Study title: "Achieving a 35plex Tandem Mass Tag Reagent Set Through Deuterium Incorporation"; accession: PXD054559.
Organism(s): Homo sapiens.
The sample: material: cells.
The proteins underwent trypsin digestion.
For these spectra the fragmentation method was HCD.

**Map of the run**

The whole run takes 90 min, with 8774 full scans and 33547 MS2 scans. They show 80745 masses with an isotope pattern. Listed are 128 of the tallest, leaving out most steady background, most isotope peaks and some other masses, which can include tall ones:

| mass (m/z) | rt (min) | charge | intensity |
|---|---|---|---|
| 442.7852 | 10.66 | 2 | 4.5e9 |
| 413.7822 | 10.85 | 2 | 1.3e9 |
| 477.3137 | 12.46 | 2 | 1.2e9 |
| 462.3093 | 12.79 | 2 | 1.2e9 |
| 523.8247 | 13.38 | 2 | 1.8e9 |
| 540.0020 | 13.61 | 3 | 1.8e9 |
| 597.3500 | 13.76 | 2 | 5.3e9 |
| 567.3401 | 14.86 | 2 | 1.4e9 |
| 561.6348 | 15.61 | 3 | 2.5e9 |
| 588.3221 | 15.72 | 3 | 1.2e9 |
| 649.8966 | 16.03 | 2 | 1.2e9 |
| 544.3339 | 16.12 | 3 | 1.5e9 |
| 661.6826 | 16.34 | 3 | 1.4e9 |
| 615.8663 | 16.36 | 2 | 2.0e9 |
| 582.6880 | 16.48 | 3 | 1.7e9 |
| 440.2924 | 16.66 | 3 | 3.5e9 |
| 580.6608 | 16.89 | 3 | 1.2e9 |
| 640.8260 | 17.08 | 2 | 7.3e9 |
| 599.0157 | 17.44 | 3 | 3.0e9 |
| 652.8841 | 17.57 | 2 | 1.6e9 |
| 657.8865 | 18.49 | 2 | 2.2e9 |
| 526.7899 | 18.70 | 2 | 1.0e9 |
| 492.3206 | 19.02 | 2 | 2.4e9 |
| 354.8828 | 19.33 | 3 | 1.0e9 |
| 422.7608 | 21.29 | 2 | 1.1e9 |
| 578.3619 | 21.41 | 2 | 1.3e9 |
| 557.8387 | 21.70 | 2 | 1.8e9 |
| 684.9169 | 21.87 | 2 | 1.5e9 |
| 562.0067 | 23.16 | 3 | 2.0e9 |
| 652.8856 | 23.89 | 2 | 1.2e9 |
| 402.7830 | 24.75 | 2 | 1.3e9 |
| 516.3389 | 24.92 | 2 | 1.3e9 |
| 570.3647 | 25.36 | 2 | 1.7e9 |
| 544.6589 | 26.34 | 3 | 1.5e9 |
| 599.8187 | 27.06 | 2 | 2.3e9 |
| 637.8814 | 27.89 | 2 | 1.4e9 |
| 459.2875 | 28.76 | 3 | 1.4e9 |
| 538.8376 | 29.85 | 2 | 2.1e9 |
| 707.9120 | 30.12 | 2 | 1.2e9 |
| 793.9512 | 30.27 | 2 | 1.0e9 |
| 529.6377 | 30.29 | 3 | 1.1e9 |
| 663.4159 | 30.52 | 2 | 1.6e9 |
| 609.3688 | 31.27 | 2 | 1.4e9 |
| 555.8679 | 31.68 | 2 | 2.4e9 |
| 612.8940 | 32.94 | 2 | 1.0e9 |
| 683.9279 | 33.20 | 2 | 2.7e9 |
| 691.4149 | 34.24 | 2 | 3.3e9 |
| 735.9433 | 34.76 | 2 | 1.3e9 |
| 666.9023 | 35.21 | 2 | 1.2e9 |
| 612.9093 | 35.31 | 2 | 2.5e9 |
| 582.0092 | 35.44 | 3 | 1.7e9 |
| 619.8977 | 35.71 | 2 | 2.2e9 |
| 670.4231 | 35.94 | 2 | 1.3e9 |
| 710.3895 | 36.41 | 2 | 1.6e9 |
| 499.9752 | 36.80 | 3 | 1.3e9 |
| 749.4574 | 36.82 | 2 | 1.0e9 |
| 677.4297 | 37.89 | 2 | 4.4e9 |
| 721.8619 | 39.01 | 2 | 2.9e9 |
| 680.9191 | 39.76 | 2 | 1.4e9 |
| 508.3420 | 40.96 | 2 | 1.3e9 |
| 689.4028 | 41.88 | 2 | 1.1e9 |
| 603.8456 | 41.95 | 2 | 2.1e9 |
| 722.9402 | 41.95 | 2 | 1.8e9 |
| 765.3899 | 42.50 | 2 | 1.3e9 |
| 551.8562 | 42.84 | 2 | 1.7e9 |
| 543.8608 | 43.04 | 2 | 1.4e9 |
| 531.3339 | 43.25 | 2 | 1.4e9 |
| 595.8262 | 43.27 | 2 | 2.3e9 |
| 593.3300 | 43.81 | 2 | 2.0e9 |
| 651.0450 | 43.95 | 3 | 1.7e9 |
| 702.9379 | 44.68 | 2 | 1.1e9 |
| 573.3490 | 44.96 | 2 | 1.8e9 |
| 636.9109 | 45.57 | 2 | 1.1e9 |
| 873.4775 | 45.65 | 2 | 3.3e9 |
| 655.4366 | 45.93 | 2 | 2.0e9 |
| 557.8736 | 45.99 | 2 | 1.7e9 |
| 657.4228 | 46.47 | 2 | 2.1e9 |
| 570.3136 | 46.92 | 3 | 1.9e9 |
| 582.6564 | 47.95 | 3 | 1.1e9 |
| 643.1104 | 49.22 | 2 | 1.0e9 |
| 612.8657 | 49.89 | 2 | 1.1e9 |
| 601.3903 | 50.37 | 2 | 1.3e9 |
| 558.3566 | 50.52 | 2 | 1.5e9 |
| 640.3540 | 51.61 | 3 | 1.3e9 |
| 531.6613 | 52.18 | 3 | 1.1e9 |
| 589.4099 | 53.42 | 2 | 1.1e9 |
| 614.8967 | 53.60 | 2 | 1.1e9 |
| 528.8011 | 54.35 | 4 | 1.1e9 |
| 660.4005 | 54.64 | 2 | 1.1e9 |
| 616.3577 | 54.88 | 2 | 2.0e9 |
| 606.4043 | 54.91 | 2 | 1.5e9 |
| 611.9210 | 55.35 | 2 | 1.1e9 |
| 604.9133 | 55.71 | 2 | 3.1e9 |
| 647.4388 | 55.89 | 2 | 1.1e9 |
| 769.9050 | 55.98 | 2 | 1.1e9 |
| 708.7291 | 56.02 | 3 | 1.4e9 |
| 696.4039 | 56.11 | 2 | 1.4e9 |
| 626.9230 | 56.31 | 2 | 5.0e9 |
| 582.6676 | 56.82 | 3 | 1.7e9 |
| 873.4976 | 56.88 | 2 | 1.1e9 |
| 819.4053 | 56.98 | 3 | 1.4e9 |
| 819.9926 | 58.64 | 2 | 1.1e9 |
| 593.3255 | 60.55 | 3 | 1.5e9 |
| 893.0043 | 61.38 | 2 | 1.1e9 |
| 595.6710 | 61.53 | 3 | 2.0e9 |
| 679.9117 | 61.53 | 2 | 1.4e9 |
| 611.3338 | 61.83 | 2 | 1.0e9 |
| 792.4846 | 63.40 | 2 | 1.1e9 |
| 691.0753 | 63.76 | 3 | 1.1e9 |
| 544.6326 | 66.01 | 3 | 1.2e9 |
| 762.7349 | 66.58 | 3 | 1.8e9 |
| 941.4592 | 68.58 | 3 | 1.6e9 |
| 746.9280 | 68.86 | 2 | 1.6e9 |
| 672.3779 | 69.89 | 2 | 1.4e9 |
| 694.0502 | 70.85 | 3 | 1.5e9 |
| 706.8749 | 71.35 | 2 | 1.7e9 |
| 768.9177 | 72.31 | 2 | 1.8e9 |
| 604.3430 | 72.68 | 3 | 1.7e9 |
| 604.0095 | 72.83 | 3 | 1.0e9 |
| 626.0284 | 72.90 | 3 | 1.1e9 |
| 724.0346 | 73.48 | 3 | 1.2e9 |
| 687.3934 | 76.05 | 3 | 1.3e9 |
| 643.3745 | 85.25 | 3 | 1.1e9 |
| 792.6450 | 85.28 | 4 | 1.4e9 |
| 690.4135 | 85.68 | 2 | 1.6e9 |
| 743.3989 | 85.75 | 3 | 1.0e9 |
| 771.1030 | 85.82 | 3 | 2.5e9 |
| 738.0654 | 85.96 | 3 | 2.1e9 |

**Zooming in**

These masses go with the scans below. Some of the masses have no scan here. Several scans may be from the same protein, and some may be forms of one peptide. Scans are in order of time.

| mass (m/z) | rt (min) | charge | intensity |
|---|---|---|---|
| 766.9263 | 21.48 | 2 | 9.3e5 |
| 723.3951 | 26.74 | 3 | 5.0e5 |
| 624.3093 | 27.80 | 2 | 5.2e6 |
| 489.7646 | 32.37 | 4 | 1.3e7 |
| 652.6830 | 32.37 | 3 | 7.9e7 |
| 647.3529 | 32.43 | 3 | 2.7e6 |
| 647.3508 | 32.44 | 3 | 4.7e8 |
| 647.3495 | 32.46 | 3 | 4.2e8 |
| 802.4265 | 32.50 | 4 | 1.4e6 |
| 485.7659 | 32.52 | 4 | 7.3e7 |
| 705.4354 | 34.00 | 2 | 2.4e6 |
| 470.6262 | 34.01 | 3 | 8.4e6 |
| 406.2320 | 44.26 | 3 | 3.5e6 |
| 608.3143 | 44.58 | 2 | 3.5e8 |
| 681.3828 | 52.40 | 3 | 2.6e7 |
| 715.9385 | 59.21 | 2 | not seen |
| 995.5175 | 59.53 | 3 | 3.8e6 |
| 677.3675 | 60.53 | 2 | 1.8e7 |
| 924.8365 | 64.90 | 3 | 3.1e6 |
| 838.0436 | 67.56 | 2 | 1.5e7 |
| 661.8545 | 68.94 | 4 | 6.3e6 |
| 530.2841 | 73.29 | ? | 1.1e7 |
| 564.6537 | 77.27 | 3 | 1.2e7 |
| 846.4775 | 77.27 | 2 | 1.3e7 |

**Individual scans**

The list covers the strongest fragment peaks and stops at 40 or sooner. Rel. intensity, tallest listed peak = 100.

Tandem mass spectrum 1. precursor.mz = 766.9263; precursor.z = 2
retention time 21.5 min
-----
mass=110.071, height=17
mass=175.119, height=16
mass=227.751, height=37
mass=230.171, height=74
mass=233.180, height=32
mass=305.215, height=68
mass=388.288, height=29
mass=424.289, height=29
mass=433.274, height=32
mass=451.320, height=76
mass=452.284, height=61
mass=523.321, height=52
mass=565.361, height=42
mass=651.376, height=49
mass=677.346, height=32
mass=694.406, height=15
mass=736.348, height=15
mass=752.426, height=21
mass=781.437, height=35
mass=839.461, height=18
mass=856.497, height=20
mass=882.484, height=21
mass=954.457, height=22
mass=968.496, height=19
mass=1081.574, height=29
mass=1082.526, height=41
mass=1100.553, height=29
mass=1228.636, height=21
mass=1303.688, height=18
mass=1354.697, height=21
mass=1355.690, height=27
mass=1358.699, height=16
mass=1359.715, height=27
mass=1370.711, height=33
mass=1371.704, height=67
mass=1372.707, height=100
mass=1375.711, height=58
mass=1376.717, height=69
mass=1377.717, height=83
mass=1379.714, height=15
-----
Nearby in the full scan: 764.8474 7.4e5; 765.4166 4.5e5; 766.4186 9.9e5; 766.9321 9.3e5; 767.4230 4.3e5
Hits: {"[TMTpro]-FAQTSENK[TMTpro]": "strong, 90%"}
Fragment matches:
* 451.320 = y1
* 565.361 = y2
* 694.406 = y3
* 781.437 = y4
* 882.484 = y5
* 1081.574 = y7
* 452.284 = b1
* 523.321 = b2
* 651.376 = b3
* 752.426 = b4
* 839.461 = b5
* 968.496 = b6
* 424.289 = a1
* 305.215 = tag ion

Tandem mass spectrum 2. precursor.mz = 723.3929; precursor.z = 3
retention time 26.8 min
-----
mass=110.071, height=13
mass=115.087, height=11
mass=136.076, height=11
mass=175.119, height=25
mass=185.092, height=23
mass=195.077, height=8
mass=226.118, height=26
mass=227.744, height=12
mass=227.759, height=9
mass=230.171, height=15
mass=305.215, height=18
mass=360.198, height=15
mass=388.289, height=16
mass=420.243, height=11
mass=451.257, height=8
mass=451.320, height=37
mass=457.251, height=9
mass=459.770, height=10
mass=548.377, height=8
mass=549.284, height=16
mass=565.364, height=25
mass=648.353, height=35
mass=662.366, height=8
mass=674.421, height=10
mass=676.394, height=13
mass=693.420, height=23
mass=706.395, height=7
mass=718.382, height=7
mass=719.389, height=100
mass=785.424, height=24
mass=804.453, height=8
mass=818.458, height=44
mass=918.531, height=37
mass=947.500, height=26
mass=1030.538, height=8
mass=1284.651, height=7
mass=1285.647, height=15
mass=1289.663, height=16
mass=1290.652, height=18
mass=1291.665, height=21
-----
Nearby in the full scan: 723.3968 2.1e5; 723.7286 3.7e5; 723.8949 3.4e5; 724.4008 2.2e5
Hits: {"[TMTpro]-DEVAVETTTPQQNK[TMTpro]": "very strong, 99%"}
Fragment matches:
* 451.320 = y1
* 565.364 = y2
* 693.420 = y3
* 918.531 = y5
* 459.770 = y5²⁺
* 420.243 = b1
* 549.284 = b2
* 648.353 = b3
* 719.389 = b4
* 818.458 = b5
* 947.500 = b6
* 676.394 = y3-NH3
* 804.453 = y4-NH3
* 451.257 = y5-NH3²⁺
* 1030.538 = b7-H2O
* 226.118 = internal-PQ
* 305.215 = tag ion

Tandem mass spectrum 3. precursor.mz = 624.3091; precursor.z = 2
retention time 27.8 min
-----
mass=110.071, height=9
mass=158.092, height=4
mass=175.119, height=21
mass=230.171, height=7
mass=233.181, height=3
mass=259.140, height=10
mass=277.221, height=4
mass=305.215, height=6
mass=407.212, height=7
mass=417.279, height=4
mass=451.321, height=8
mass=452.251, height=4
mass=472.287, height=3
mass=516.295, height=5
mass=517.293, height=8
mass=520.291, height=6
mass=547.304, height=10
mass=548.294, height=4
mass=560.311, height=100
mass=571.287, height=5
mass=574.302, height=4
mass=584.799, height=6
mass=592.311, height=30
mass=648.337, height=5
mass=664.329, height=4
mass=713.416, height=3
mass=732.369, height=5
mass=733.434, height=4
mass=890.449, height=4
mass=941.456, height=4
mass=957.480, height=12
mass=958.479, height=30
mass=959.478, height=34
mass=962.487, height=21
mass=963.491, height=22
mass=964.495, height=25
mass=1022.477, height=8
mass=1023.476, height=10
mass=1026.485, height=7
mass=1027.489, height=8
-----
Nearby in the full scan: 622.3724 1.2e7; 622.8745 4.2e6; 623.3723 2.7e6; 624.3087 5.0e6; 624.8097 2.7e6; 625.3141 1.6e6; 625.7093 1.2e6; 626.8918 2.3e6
Hits: {"[TMTpro]-M[Oxidation]M[Oxidation]EIMTR": "strong, 90%"}
Fragment matches:
* 175.119 = y1
* 407.212 = y3
* 520.291 = y4
* 452.251 = b1
* 158.092 = y1-NH3
* 259.140 = y2-NH3
* 732.369 = y6-CH4SO
* 664.329 = b3-CH4SO
* 571.287 = a2
* 592.311 = precursor-CH4SO²⁺
* 305.215 = tag ion

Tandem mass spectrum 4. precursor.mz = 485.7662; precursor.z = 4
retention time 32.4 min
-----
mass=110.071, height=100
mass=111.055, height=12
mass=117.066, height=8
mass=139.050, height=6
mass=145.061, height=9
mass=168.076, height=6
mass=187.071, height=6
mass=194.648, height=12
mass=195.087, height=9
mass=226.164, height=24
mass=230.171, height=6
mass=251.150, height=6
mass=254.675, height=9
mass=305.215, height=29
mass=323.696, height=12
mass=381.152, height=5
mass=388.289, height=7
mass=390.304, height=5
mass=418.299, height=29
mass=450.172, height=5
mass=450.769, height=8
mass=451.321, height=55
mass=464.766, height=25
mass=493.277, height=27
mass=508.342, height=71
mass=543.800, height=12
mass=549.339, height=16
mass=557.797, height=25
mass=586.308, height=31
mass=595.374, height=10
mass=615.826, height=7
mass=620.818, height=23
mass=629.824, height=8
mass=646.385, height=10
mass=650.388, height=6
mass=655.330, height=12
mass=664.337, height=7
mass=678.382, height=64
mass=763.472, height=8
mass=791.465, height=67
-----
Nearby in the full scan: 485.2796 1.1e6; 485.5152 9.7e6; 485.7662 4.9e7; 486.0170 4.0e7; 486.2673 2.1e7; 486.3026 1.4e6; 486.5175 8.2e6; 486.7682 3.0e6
Hits: {"[TMTpro]-LMELHGEGSSSGK[TMTpro]": "very strong, 99%"}
Fragment matches:
* 451.321 = y1
* 226.164 = y1²⁺
* 508.342 = y2
* 254.675 = y2²⁺
* 595.374 = y3
* 418.299 = b1
* 549.339 = b2
* 678.382 = b3
* 791.465 = b4
* 464.766 = b5²⁺
* 493.277 = b6²⁺
* 557.797 = b7²⁺
* 586.308 = b8²⁺
* 629.824 = b9²⁺
* 620.818 = b9-H2O²⁺
* 664.337 = b10-H2O²⁺
* 390.304 = a1
* 650.388 = a3
* 763.472 = a4
* 117.066 = internal-GS-CO
* 145.061 = internal-GS
* 187.071 = internal-GE
* 195.087 = internal-HG
* 251.150 = internal-LH
* 381.152 = internal-HGEG
* 110.071 = H immonium
* 305.215 = tag ion

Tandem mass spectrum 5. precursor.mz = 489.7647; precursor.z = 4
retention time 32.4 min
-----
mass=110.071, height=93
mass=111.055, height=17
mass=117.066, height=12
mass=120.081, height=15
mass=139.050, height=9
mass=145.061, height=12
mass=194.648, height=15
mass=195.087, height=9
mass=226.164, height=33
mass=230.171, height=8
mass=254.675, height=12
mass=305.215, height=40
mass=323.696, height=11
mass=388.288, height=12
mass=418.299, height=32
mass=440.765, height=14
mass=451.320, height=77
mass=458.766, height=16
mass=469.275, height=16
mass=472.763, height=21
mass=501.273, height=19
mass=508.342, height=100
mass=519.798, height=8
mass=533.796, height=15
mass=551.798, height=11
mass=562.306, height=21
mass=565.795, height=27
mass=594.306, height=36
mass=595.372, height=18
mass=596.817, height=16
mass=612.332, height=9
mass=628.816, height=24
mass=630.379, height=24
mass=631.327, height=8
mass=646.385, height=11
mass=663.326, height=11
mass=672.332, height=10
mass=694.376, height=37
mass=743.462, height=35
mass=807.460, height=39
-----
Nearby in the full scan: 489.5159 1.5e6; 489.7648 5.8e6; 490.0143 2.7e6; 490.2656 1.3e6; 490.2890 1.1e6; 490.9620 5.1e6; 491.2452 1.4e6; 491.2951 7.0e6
Against scan 4, this peptide measures about 15.99 Da heavier. Shared peaks include that scan's b1, y1, y1²⁺, y2, y2²⁺ and y3. Shifted by that mass, divided by the ion's charge: that scan's b3 to 694.376, b4 to 807.460, b5²⁺ to 472.763, b6²⁺ to 501.273, b7²⁺ to 565.795.
Hits: {"[TMTpro]-LM[Oxidation]ELHGEGSSSGK[TMTpro]": "very strong, 99%"}
Fragment matches:
* 451.320 = y1
* 226.164 = y1²⁺
* 508.342 = y2
* 254.675 = y2²⁺
* 595.372 = y3
* 418.299 = b1
* 694.376 = b3
* 807.460 = b4
* 472.763 = b5²⁺
* 501.273 = b6²⁺
* 565.795 = b7²⁺
* 594.306 = b8²⁺
* 630.379 = b3-CH4SO
* 743.462 = b4-CH4SO
* 628.816 = b9-H2O²⁺
* 672.332 = b10-H2O²⁺
* 117.066 = internal-GS-CO
* 145.061 = internal-GS
* 195.087 = internal-HG
* 110.071 = H immonium
* 305.215 = tag ion

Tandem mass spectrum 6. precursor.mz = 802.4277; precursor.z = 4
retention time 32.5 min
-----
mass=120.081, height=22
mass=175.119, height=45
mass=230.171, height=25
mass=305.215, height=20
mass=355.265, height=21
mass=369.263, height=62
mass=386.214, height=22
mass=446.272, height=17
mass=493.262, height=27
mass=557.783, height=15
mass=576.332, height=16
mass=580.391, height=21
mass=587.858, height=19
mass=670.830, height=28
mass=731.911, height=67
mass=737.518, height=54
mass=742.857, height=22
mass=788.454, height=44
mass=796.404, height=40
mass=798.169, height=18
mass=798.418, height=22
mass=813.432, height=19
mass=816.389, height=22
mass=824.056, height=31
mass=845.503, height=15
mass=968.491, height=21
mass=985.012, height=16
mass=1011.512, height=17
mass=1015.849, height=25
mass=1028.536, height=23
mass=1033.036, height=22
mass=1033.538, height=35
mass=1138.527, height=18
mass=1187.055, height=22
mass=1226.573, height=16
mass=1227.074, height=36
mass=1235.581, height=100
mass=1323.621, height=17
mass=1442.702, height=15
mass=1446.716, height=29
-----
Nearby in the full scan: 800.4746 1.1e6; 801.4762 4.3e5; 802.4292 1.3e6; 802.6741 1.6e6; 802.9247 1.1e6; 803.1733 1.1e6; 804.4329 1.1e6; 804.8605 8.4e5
Hits: {"[TMTpro]-K[TMTpro]PPGGESSNLFGSPEEATPSSRPNR": "strong, 90%"}
Fragment matches:
* 175.119 = y1
* 386.214 = y3
* 813.432 = y7
* 493.262 = y9²⁺
* 557.783 = y10²⁺
* 670.830 = y12²⁺
* 742.857 = y14²⁺
* 816.389 = y15²⁺
* 1138.527 = y22²⁺
* 1187.055 = y23²⁺
* 1235.581 = y24²⁺
* 824.056 = y24³⁺
* 737.518 = b1
* 369.263 = b1²⁺
* 587.858 = b6²⁺
* 731.911 = b9²⁺
* 788.454 = b10²⁺
* 796.404 = y7-NH3
* 968.491 = y9-NH3
* 1226.573 = y11-NH3
* 1323.621 = y12-NH3
* 1227.074 = y24-NH3²⁺
* 798.169 = precursor-NH3⁴⁺
* 120.081 = F immonium
* 305.215 = tag ion
* 798.418 = precursor-NH3⁴⁺ M+1

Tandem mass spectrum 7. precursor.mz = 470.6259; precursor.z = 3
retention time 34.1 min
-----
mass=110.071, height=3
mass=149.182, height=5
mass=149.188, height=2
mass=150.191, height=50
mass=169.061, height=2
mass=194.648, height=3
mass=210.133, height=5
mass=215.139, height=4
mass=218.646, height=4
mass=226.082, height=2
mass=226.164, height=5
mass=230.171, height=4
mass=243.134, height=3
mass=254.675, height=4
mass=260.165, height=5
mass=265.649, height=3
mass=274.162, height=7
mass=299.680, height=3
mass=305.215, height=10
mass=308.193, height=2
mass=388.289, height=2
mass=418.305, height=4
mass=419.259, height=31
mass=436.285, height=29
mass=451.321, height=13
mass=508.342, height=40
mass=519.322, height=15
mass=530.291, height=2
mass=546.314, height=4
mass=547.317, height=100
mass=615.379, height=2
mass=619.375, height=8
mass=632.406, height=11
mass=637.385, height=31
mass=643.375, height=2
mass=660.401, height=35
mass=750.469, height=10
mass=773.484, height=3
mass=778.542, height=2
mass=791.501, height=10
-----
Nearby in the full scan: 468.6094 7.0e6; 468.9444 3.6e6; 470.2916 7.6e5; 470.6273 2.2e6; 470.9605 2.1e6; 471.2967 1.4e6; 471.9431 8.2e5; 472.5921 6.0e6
Hits: {"[TMTpro]-NQLLEGK[TMTpro]": "very strong, 99%"}
Fragment matches:
* 451.321 = y1
* 226.164 = y1²⁺
* 508.342 = y2
* 254.675 = y2²⁺
* 637.385 = y3
* 750.469 = y4
* 419.259 = b1
* 547.317 = b2
* 660.401 = b3
* 773.484 = b4
* 619.375 = y3-H2O
* 530.291 = b2-NH3
* 643.375 = b3-NH3
* 519.322 = a2
* 632.406 = a3
* 215.139 = internal-LE-CO
* 243.134 = internal-LE
* 305.215 = tag ion

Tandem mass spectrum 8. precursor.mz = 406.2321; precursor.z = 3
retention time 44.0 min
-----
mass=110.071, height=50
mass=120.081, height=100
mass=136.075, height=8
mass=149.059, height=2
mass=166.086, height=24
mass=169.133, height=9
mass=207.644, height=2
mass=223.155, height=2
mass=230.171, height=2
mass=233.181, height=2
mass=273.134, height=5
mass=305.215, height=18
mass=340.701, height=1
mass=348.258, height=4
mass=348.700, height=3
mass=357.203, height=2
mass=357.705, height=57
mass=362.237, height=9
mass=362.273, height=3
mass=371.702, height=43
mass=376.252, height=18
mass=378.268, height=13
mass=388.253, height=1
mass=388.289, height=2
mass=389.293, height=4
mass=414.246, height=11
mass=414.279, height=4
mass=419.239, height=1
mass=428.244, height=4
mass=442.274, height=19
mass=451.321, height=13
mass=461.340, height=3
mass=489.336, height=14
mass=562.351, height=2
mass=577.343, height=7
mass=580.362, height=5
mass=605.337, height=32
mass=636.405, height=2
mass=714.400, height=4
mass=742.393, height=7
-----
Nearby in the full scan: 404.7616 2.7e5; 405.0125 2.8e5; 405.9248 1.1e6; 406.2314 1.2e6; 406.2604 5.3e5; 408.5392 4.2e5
Hits: {"[TMTpro]-HYHIPVF": "strong, 95%"}
Fragment matches:
* 166.086 = y1
* 442.274 = b1
* 605.337 = b2
* 742.393 = b3
* 371.702 = b3²⁺
* 428.244 = b4²⁺
* 419.239 = b4-H2O²⁺
* 414.279 = a1
* 577.343 = a2
* 714.400 = a3
* 110.071 = H immonium
* 120.081 = F immonium
* 136.075 = Y immonium
* 305.215 = tag ion

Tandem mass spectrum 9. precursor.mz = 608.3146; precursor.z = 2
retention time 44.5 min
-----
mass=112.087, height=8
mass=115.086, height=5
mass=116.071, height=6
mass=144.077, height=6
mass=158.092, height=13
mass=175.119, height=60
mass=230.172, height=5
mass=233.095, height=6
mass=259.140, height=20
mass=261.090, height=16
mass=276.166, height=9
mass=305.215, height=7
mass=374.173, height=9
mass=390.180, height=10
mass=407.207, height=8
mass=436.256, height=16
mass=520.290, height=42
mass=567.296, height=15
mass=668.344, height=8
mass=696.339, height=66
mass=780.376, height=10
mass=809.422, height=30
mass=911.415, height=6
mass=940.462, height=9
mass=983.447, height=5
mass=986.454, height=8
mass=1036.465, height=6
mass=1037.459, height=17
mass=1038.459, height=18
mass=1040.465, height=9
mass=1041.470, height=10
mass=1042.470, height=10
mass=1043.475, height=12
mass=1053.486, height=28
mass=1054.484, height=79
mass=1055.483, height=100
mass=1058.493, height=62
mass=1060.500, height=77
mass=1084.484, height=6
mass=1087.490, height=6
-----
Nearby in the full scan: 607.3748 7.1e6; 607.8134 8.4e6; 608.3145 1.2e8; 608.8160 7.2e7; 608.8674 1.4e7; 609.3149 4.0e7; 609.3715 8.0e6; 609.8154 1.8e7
Compared with scan 3, this peptide measures about 31.99 Da lighter. Recurring here: scan 3's y1, y3 and y4.
Hits: {"[TMTpro]-MMEIMTR": "very strong, 99%"}
Fragment matches:
* 175.119 = y1
* 276.166 = y2
* 407.207 = y3
* 520.290 = y4
* 780.376 = y6
* 436.256 = b1
* 567.296 = b2
* 696.339 = b3
* 809.422 = b4
* 940.462 = b5
* 158.092 = y1-NH3
* 259.140 = y2-NH3
* 390.180 = y3-NH3
* 668.344 = a3
* 374.173 = internal-MEI
* 112.087 = R-NH3 immonium
* 305.215 = tag ion

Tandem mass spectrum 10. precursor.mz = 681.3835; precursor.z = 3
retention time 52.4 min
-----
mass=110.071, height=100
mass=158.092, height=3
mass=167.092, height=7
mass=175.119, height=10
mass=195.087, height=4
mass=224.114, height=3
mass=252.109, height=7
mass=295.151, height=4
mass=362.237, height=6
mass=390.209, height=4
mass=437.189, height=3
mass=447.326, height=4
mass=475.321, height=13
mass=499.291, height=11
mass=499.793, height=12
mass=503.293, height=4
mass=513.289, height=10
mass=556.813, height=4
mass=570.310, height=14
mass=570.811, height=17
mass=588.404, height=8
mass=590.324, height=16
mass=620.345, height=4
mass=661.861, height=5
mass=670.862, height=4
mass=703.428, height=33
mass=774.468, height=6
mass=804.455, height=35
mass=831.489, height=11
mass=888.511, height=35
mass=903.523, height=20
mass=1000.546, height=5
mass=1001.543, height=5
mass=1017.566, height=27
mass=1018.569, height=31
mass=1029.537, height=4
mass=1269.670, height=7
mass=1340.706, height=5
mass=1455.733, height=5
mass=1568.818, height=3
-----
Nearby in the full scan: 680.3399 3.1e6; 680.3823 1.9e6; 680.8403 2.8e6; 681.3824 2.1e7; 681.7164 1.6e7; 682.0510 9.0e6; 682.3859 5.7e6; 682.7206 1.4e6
Hits: {"[TMTpro]-GILDAGGHNVTISLQSR": "very strong, 99%"}
Fragment matches:
* 175.119 = y1
* 390.209 = y3
* 503.293 = y4
* 590.324 = y5
* 804.455 = y7
* 903.523 = y8
* 1017.566 = y9
* 362.237 = b1
* 475.321 = b2
* 588.404 = b3
* 703.428 = b4
* 774.468 = b5
* 831.489 = b6
* 888.511 = b7
* 513.289 = b8²⁺
* 570.310 = b9²⁺
* 158.092 = y1-NH3
* 1000.546 = y9-NH3
* 447.326 = a2
* 167.092 = internal-GH-CO
* 195.087 = internal-GH
* 224.114 = internal-HN-CO
* 252.109 = internal-HN
* 110.071 = H immonium
* 570.811 = b9²⁺ M+1
* 1001.543 = y9-NH3 M+1
* 1018.569 = y9 M+1

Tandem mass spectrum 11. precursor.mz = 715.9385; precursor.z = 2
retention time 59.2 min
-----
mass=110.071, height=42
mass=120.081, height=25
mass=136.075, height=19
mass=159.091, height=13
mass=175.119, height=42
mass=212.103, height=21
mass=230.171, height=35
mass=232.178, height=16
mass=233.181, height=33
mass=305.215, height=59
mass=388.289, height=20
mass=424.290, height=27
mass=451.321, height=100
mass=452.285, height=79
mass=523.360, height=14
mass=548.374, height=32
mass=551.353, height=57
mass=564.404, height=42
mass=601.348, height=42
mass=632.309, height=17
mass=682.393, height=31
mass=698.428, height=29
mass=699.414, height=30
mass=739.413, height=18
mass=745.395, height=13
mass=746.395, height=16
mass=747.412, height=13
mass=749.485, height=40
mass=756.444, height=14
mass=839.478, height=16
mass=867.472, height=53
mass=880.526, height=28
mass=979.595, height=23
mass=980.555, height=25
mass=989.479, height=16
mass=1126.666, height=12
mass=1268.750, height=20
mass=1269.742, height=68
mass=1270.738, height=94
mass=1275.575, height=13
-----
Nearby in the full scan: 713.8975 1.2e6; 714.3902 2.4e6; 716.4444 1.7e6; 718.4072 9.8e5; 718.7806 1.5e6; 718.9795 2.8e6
Hits: {"[TMTpro]-FVMGQLK[TMTpro]": "very strong, 99%"}
Fragment matches:
* 451.321 = y1
* 564.404 = y2
* 749.485 = y4
* 880.526 = y5
* 979.595 = y6
* 452.285 = b1
* 551.353 = b2
* 682.393 = b3
* 739.413 = b4
* 867.472 = b5
* 980.555 = b6
* 424.290 = a1
* 523.360 = a2
* 839.478 = a5
* 120.081 = F immonium
* 305.215 = tag ion

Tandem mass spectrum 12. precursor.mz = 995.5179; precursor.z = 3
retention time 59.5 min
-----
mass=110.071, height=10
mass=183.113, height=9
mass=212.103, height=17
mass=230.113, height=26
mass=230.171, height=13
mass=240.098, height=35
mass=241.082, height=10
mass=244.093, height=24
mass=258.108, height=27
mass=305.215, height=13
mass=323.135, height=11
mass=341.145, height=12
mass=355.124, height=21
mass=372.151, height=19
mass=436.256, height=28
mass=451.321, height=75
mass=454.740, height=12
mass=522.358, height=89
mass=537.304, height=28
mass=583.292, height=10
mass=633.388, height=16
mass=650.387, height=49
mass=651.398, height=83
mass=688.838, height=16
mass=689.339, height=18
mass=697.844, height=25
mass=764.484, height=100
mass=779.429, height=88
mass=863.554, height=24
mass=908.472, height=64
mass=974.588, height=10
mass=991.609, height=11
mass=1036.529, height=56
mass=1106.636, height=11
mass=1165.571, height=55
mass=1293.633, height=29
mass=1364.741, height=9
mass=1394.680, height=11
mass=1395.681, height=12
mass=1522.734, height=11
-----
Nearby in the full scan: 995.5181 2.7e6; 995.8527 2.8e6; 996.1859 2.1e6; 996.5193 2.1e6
Hits: {"[TMTpro]-MTLEEQEQTQVEQDQVLEAK[TMTpro]": "very strong, 99%"}
Fragment matches:
* 451.321 = y1
* 522.358 = y2
* 651.398 = y3
* 764.484 = y4
* 863.554 = y5
* 991.609 = y6
* 1106.636 = y7
* 436.256 = b1
* 537.304 = b2
* 650.387 = b3
* 779.429 = b4
* 908.472 = b5
* 1036.529 = b6
* 1165.571 = b7
* 1293.633 = b8
* 1394.680 = b9
* 1522.734 = b10
* 633.388 = y3-H2O
* 974.588 = y6-NH3
* 212.103 = internal-QT-H2O
* 230.113 = internal-QT
* 240.098 = internal-EQ-H2O
* 244.093 = internal-QD
* 258.108 = internal-EQ
* 372.151 = internal-QDQ
* 305.215 = tag ion
* 1395.681 = b9 M+1

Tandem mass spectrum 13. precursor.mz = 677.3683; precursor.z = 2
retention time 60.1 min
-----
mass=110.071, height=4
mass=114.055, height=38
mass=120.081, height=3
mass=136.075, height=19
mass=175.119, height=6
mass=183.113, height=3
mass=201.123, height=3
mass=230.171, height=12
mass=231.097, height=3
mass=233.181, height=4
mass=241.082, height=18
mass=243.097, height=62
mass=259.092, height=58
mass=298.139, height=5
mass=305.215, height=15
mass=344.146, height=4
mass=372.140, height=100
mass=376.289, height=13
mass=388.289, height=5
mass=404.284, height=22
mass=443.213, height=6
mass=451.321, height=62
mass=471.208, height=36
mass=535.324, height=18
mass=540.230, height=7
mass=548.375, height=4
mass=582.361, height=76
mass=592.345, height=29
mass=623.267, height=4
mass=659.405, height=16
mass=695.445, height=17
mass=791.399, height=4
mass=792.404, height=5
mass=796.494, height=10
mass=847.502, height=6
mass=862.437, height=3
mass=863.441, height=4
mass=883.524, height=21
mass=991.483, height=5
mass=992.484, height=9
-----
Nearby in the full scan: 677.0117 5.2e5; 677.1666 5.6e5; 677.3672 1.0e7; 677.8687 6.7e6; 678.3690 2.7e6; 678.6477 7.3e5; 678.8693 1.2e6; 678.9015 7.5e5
Hits: {"[Acetyl]-AEEVSTLMK[TMTpro]": "very strong, 99%"}
Fragment matches:
* 451.321 = y1
* 582.361 = y2
* 695.445 = y3
* 796.494 = y4
* 883.524 = y5
* 114.055 = b1
* 243.097 = b2
* 372.140 = b3
* 471.208 = b4
* 540.230 = b5-H2O
* 344.146 = a3
* 443.213 = a4
* 231.097 = internal-EE-CO
* 241.082 = internal-EE-H2O
* 259.092 = internal-EE
* 305.215 = tag ion

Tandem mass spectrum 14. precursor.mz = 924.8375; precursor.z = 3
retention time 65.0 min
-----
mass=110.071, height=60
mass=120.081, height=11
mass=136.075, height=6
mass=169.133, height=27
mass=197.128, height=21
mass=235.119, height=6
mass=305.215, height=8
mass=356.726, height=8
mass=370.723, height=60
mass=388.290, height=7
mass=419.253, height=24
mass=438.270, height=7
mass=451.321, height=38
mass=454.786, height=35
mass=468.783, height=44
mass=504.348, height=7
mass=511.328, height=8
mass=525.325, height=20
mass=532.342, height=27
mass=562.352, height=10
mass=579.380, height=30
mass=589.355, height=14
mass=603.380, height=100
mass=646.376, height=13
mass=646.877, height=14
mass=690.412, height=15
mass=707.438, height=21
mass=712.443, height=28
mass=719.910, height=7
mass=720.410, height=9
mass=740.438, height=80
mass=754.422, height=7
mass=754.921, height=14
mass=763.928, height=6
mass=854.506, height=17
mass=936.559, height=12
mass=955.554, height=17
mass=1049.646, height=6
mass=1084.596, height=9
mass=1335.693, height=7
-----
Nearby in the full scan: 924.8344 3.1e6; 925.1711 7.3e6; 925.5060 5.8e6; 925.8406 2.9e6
Hits: {"[TMTpro]-NLAHPVIQNFSYETFQQK[TMTpro]": "very strong, 99%"}
Fragment matches:
* 451.321 = y1
* 579.380 = y2
* 707.438 = y3
* 854.506 = y4
* 955.554 = y5
* 1084.596 = y6
* 419.253 = b1
* 532.342 = b2
* 603.380 = b3
* 740.438 = b4
* 370.723 = b4²⁺
* 936.559 = b6
* 468.783 = b6²⁺
* 1049.646 = b7
* 525.325 = b7²⁺
* 589.355 = b8²⁺
* 646.376 = b9²⁺
* 719.910 = b10²⁺
* 562.352 = y2-NH3
* 690.412 = y3-NH3
* 754.422 = b11-H2O²⁺
* 504.348 = a2
* 712.443 = a4
* 169.133 = internal-PV-CO
* 197.128 = internal-PV
* 235.119 = internal-HP
* 438.270 = internal-PVIQ
* 110.071 = H immonium
* 120.081 = F immonium
* 136.075 = Y immonium
* 305.215 = tag ion
* 646.877 = b9²⁺ M+1
* 720.410 = b10²⁺ M+1

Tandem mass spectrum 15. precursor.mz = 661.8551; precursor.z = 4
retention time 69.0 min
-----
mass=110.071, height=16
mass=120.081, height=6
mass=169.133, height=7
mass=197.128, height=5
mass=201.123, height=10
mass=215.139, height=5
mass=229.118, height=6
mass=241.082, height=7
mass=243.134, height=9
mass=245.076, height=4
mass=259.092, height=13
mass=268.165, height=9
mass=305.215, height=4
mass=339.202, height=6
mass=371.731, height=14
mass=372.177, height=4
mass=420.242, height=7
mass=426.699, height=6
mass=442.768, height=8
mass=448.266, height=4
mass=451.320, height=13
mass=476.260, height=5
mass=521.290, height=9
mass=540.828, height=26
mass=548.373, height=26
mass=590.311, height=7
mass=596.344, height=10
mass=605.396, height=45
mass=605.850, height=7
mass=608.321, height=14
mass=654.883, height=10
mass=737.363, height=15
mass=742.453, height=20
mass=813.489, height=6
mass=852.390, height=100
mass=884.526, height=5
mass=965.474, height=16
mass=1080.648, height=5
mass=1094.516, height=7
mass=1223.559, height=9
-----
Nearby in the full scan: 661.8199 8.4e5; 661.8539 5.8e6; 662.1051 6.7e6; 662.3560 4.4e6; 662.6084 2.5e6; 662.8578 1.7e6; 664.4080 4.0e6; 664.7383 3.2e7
Hits: {"[TMTpro]-DTSEDIEELVEPVAAHGPK[TMTpro]": "very strong, 99%"}
Fragment matches:
* 451.320 = y1
* 548.373 = y2
* 605.396 = y3
* 742.453 = y4
* 371.731 = y4²⁺
* 813.489 = y5
* 884.526 = y6
* 442.768 = y6²⁺
* 1080.648 = y8
* 540.828 = y8²⁺
* 654.883 = y10²⁺
* 420.242 = b1
* 521.290 = b2
* 608.321 = b3
* 737.363 = b4
* 852.390 = b5
* 965.474 = b6
* 1094.516 = b7
* 1223.559 = b8
* 596.344 = y9-H2O²⁺
* 590.311 = b3-H2O
* 169.133 = internal-PV-CO
* 197.128 = internal-PV
* 201.123 = internal-DI-CO
* 215.139 = internal-IE-CO
* 229.118 = internal-DI
* 241.082 = internal-EE-H2O
* 243.134 = internal-IE
* 245.076 = internal-ED
* 259.092 = internal-EE
* 268.165 = internal-PVA
* 339.202 = internal-PVAA
* 372.177 = internal-IEE
* 476.260 = internal-PVAAH
* 110.071 = H immonium
* 305.215 = tag ion

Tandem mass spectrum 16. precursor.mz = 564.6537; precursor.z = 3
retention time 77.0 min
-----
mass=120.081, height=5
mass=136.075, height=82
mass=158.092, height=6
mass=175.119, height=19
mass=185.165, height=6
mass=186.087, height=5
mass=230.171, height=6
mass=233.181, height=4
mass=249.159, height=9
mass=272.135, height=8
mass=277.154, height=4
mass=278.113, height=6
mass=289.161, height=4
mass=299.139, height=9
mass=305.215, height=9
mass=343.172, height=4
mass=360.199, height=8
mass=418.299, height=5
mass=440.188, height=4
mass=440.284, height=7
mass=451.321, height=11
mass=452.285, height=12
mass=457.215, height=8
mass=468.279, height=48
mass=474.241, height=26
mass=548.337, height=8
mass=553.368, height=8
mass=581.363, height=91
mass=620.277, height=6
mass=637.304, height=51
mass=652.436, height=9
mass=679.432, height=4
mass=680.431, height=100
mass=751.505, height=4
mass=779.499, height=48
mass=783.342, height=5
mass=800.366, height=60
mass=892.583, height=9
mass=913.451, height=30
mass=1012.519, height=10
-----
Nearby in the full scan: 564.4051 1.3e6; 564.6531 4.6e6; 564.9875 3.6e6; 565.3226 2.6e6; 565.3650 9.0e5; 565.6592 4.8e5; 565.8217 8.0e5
Hits: {"[TMTpro]-YLVVLYYNANR": "very strong, 99%"}
Fragment matches:
* 175.119 = y1
* 289.161 = y2
* 360.199 = y3
* 474.241 = y4
* 637.304 = y5
* 800.366 = y6
* 913.451 = y7
* 1012.519 = y8
* 468.279 = b1
* 581.363 = b2
* 680.431 = b3
* 779.499 = b4
* 892.583 = b5
* 158.092 = y1-NH3
* 272.135 = y2-NH3
* 343.172 = y3-NH3
* 457.215 = y4-NH3
* 620.277 = y5-NH3
* 783.342 = y6-NH3
* 440.284 = a1
* 553.368 = a2
* 652.436 = a3
* 751.505 = a4
* 186.087 = internal-NA
* 249.159 = internal-LY-CO
* 277.154 = internal-LY
* 278.113 = internal-YN
* 136.075 = Y immonium
* 305.215 = tag ion

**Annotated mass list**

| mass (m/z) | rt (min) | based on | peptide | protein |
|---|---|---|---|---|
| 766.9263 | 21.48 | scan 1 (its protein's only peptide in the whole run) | [TMTpro]-FAQTSENK[TMTpro] | RSPRY1 (rests on one peptide) |
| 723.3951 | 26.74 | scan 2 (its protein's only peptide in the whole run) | [TMTpro]-DEVAVETTTPQQNK[TMTpro] | CTIF (rests on one peptide) |
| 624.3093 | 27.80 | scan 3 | [TMTpro]-M[Oxidation]M[Oxidation]EIMTR | RPS3A |
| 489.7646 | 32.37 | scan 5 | [TMTpro]-LM[Oxidation]ELHGEGSSSGK[TMTpro] | RPS3A |
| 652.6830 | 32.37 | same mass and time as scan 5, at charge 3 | [TMTpro]-LM[Oxidation]ELHGEGSSSGK[TMTpro] | RPS3A |
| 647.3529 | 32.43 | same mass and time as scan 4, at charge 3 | [TMTpro]-LMELHGEGSSSGK[TMTpro] | RPS3A |
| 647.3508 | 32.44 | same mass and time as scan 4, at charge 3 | [TMTpro]-LMELHGEGSSSGK[TMTpro] | RPS3A |
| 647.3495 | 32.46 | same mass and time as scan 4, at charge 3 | [TMTpro]-LMELHGEGSSSGK[TMTpro] | RPS3A |
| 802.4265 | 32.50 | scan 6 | [TMTpro]-K[TMTpro]PPGGESSNLFGSPEEATPSSRPNR | JPT2 |
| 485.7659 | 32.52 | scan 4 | [TMTpro]-LMELHGEGSSSGK[TMTpro] | RPS3A |
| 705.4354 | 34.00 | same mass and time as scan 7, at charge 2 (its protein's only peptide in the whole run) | [TMTpro]-NQLLEGK[TMTpro] | FYCO1 (rests on one peptide) |
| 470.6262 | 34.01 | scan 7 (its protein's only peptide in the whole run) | [TMTpro]-NQLLEGK[TMTpro] | FYCO1 (rests on one peptide) |
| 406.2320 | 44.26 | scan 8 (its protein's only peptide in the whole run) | [TMTpro]-HYHIPVF | OTULINL (rests on one peptide) |
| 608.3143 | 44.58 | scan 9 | [TMTpro]-MMEIMTR | RPS3A |
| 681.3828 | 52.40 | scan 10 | [TMTpro]-GILDAGGHNVTISLQSR | PSMD1 |
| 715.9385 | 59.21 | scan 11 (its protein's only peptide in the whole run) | [TMTpro]-FVMGQLK[TMTpro] | FADS3 (rests on one peptide) |
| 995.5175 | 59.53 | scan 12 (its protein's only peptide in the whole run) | [TMTpro]-MTLEEQEQTQVEQDQVLEAK[TMTpro] | KIF20B (rests on one peptide) |
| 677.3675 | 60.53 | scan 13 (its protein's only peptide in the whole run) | [Acetyl]-AEEVSTLMK[TMTpro] | NT5C3B (rests on one peptide) |
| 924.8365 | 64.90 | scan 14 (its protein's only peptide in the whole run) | [TMTpro]-NLAHPVIQNFSYETFQQK[TMTpro] | TERF2 (rests on one peptide) |
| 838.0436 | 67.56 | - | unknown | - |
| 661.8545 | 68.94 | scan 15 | [TMTpro]-DTSEDIEELVEPVAAHGPK[TMTpro] | PSMD1 |
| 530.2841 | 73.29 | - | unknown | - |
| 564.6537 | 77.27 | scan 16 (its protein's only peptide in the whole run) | [TMTpro]-YLVVLYYNANR | SF3B6 (rests on one peptide) |
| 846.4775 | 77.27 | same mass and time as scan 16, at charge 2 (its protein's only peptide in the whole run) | [TMTpro]-YLVVLYYNANR | SF3B6 (rests on one peptide) |

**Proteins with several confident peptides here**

- Scans 3, 4, 5 and 9: 2 peptides of Small ribosomal subunit protein eS1 (RPS3A, P61247). These scans cover residues 168-174 and 228-240 of its 264 residues.
- Scans 10 and 15: 2 peptides of 26S proteasome non-ATPase regulatory subunit 1 (PSMD1, Q99460). These scans cover residues 735-751 and 916-934 of its 953 residues.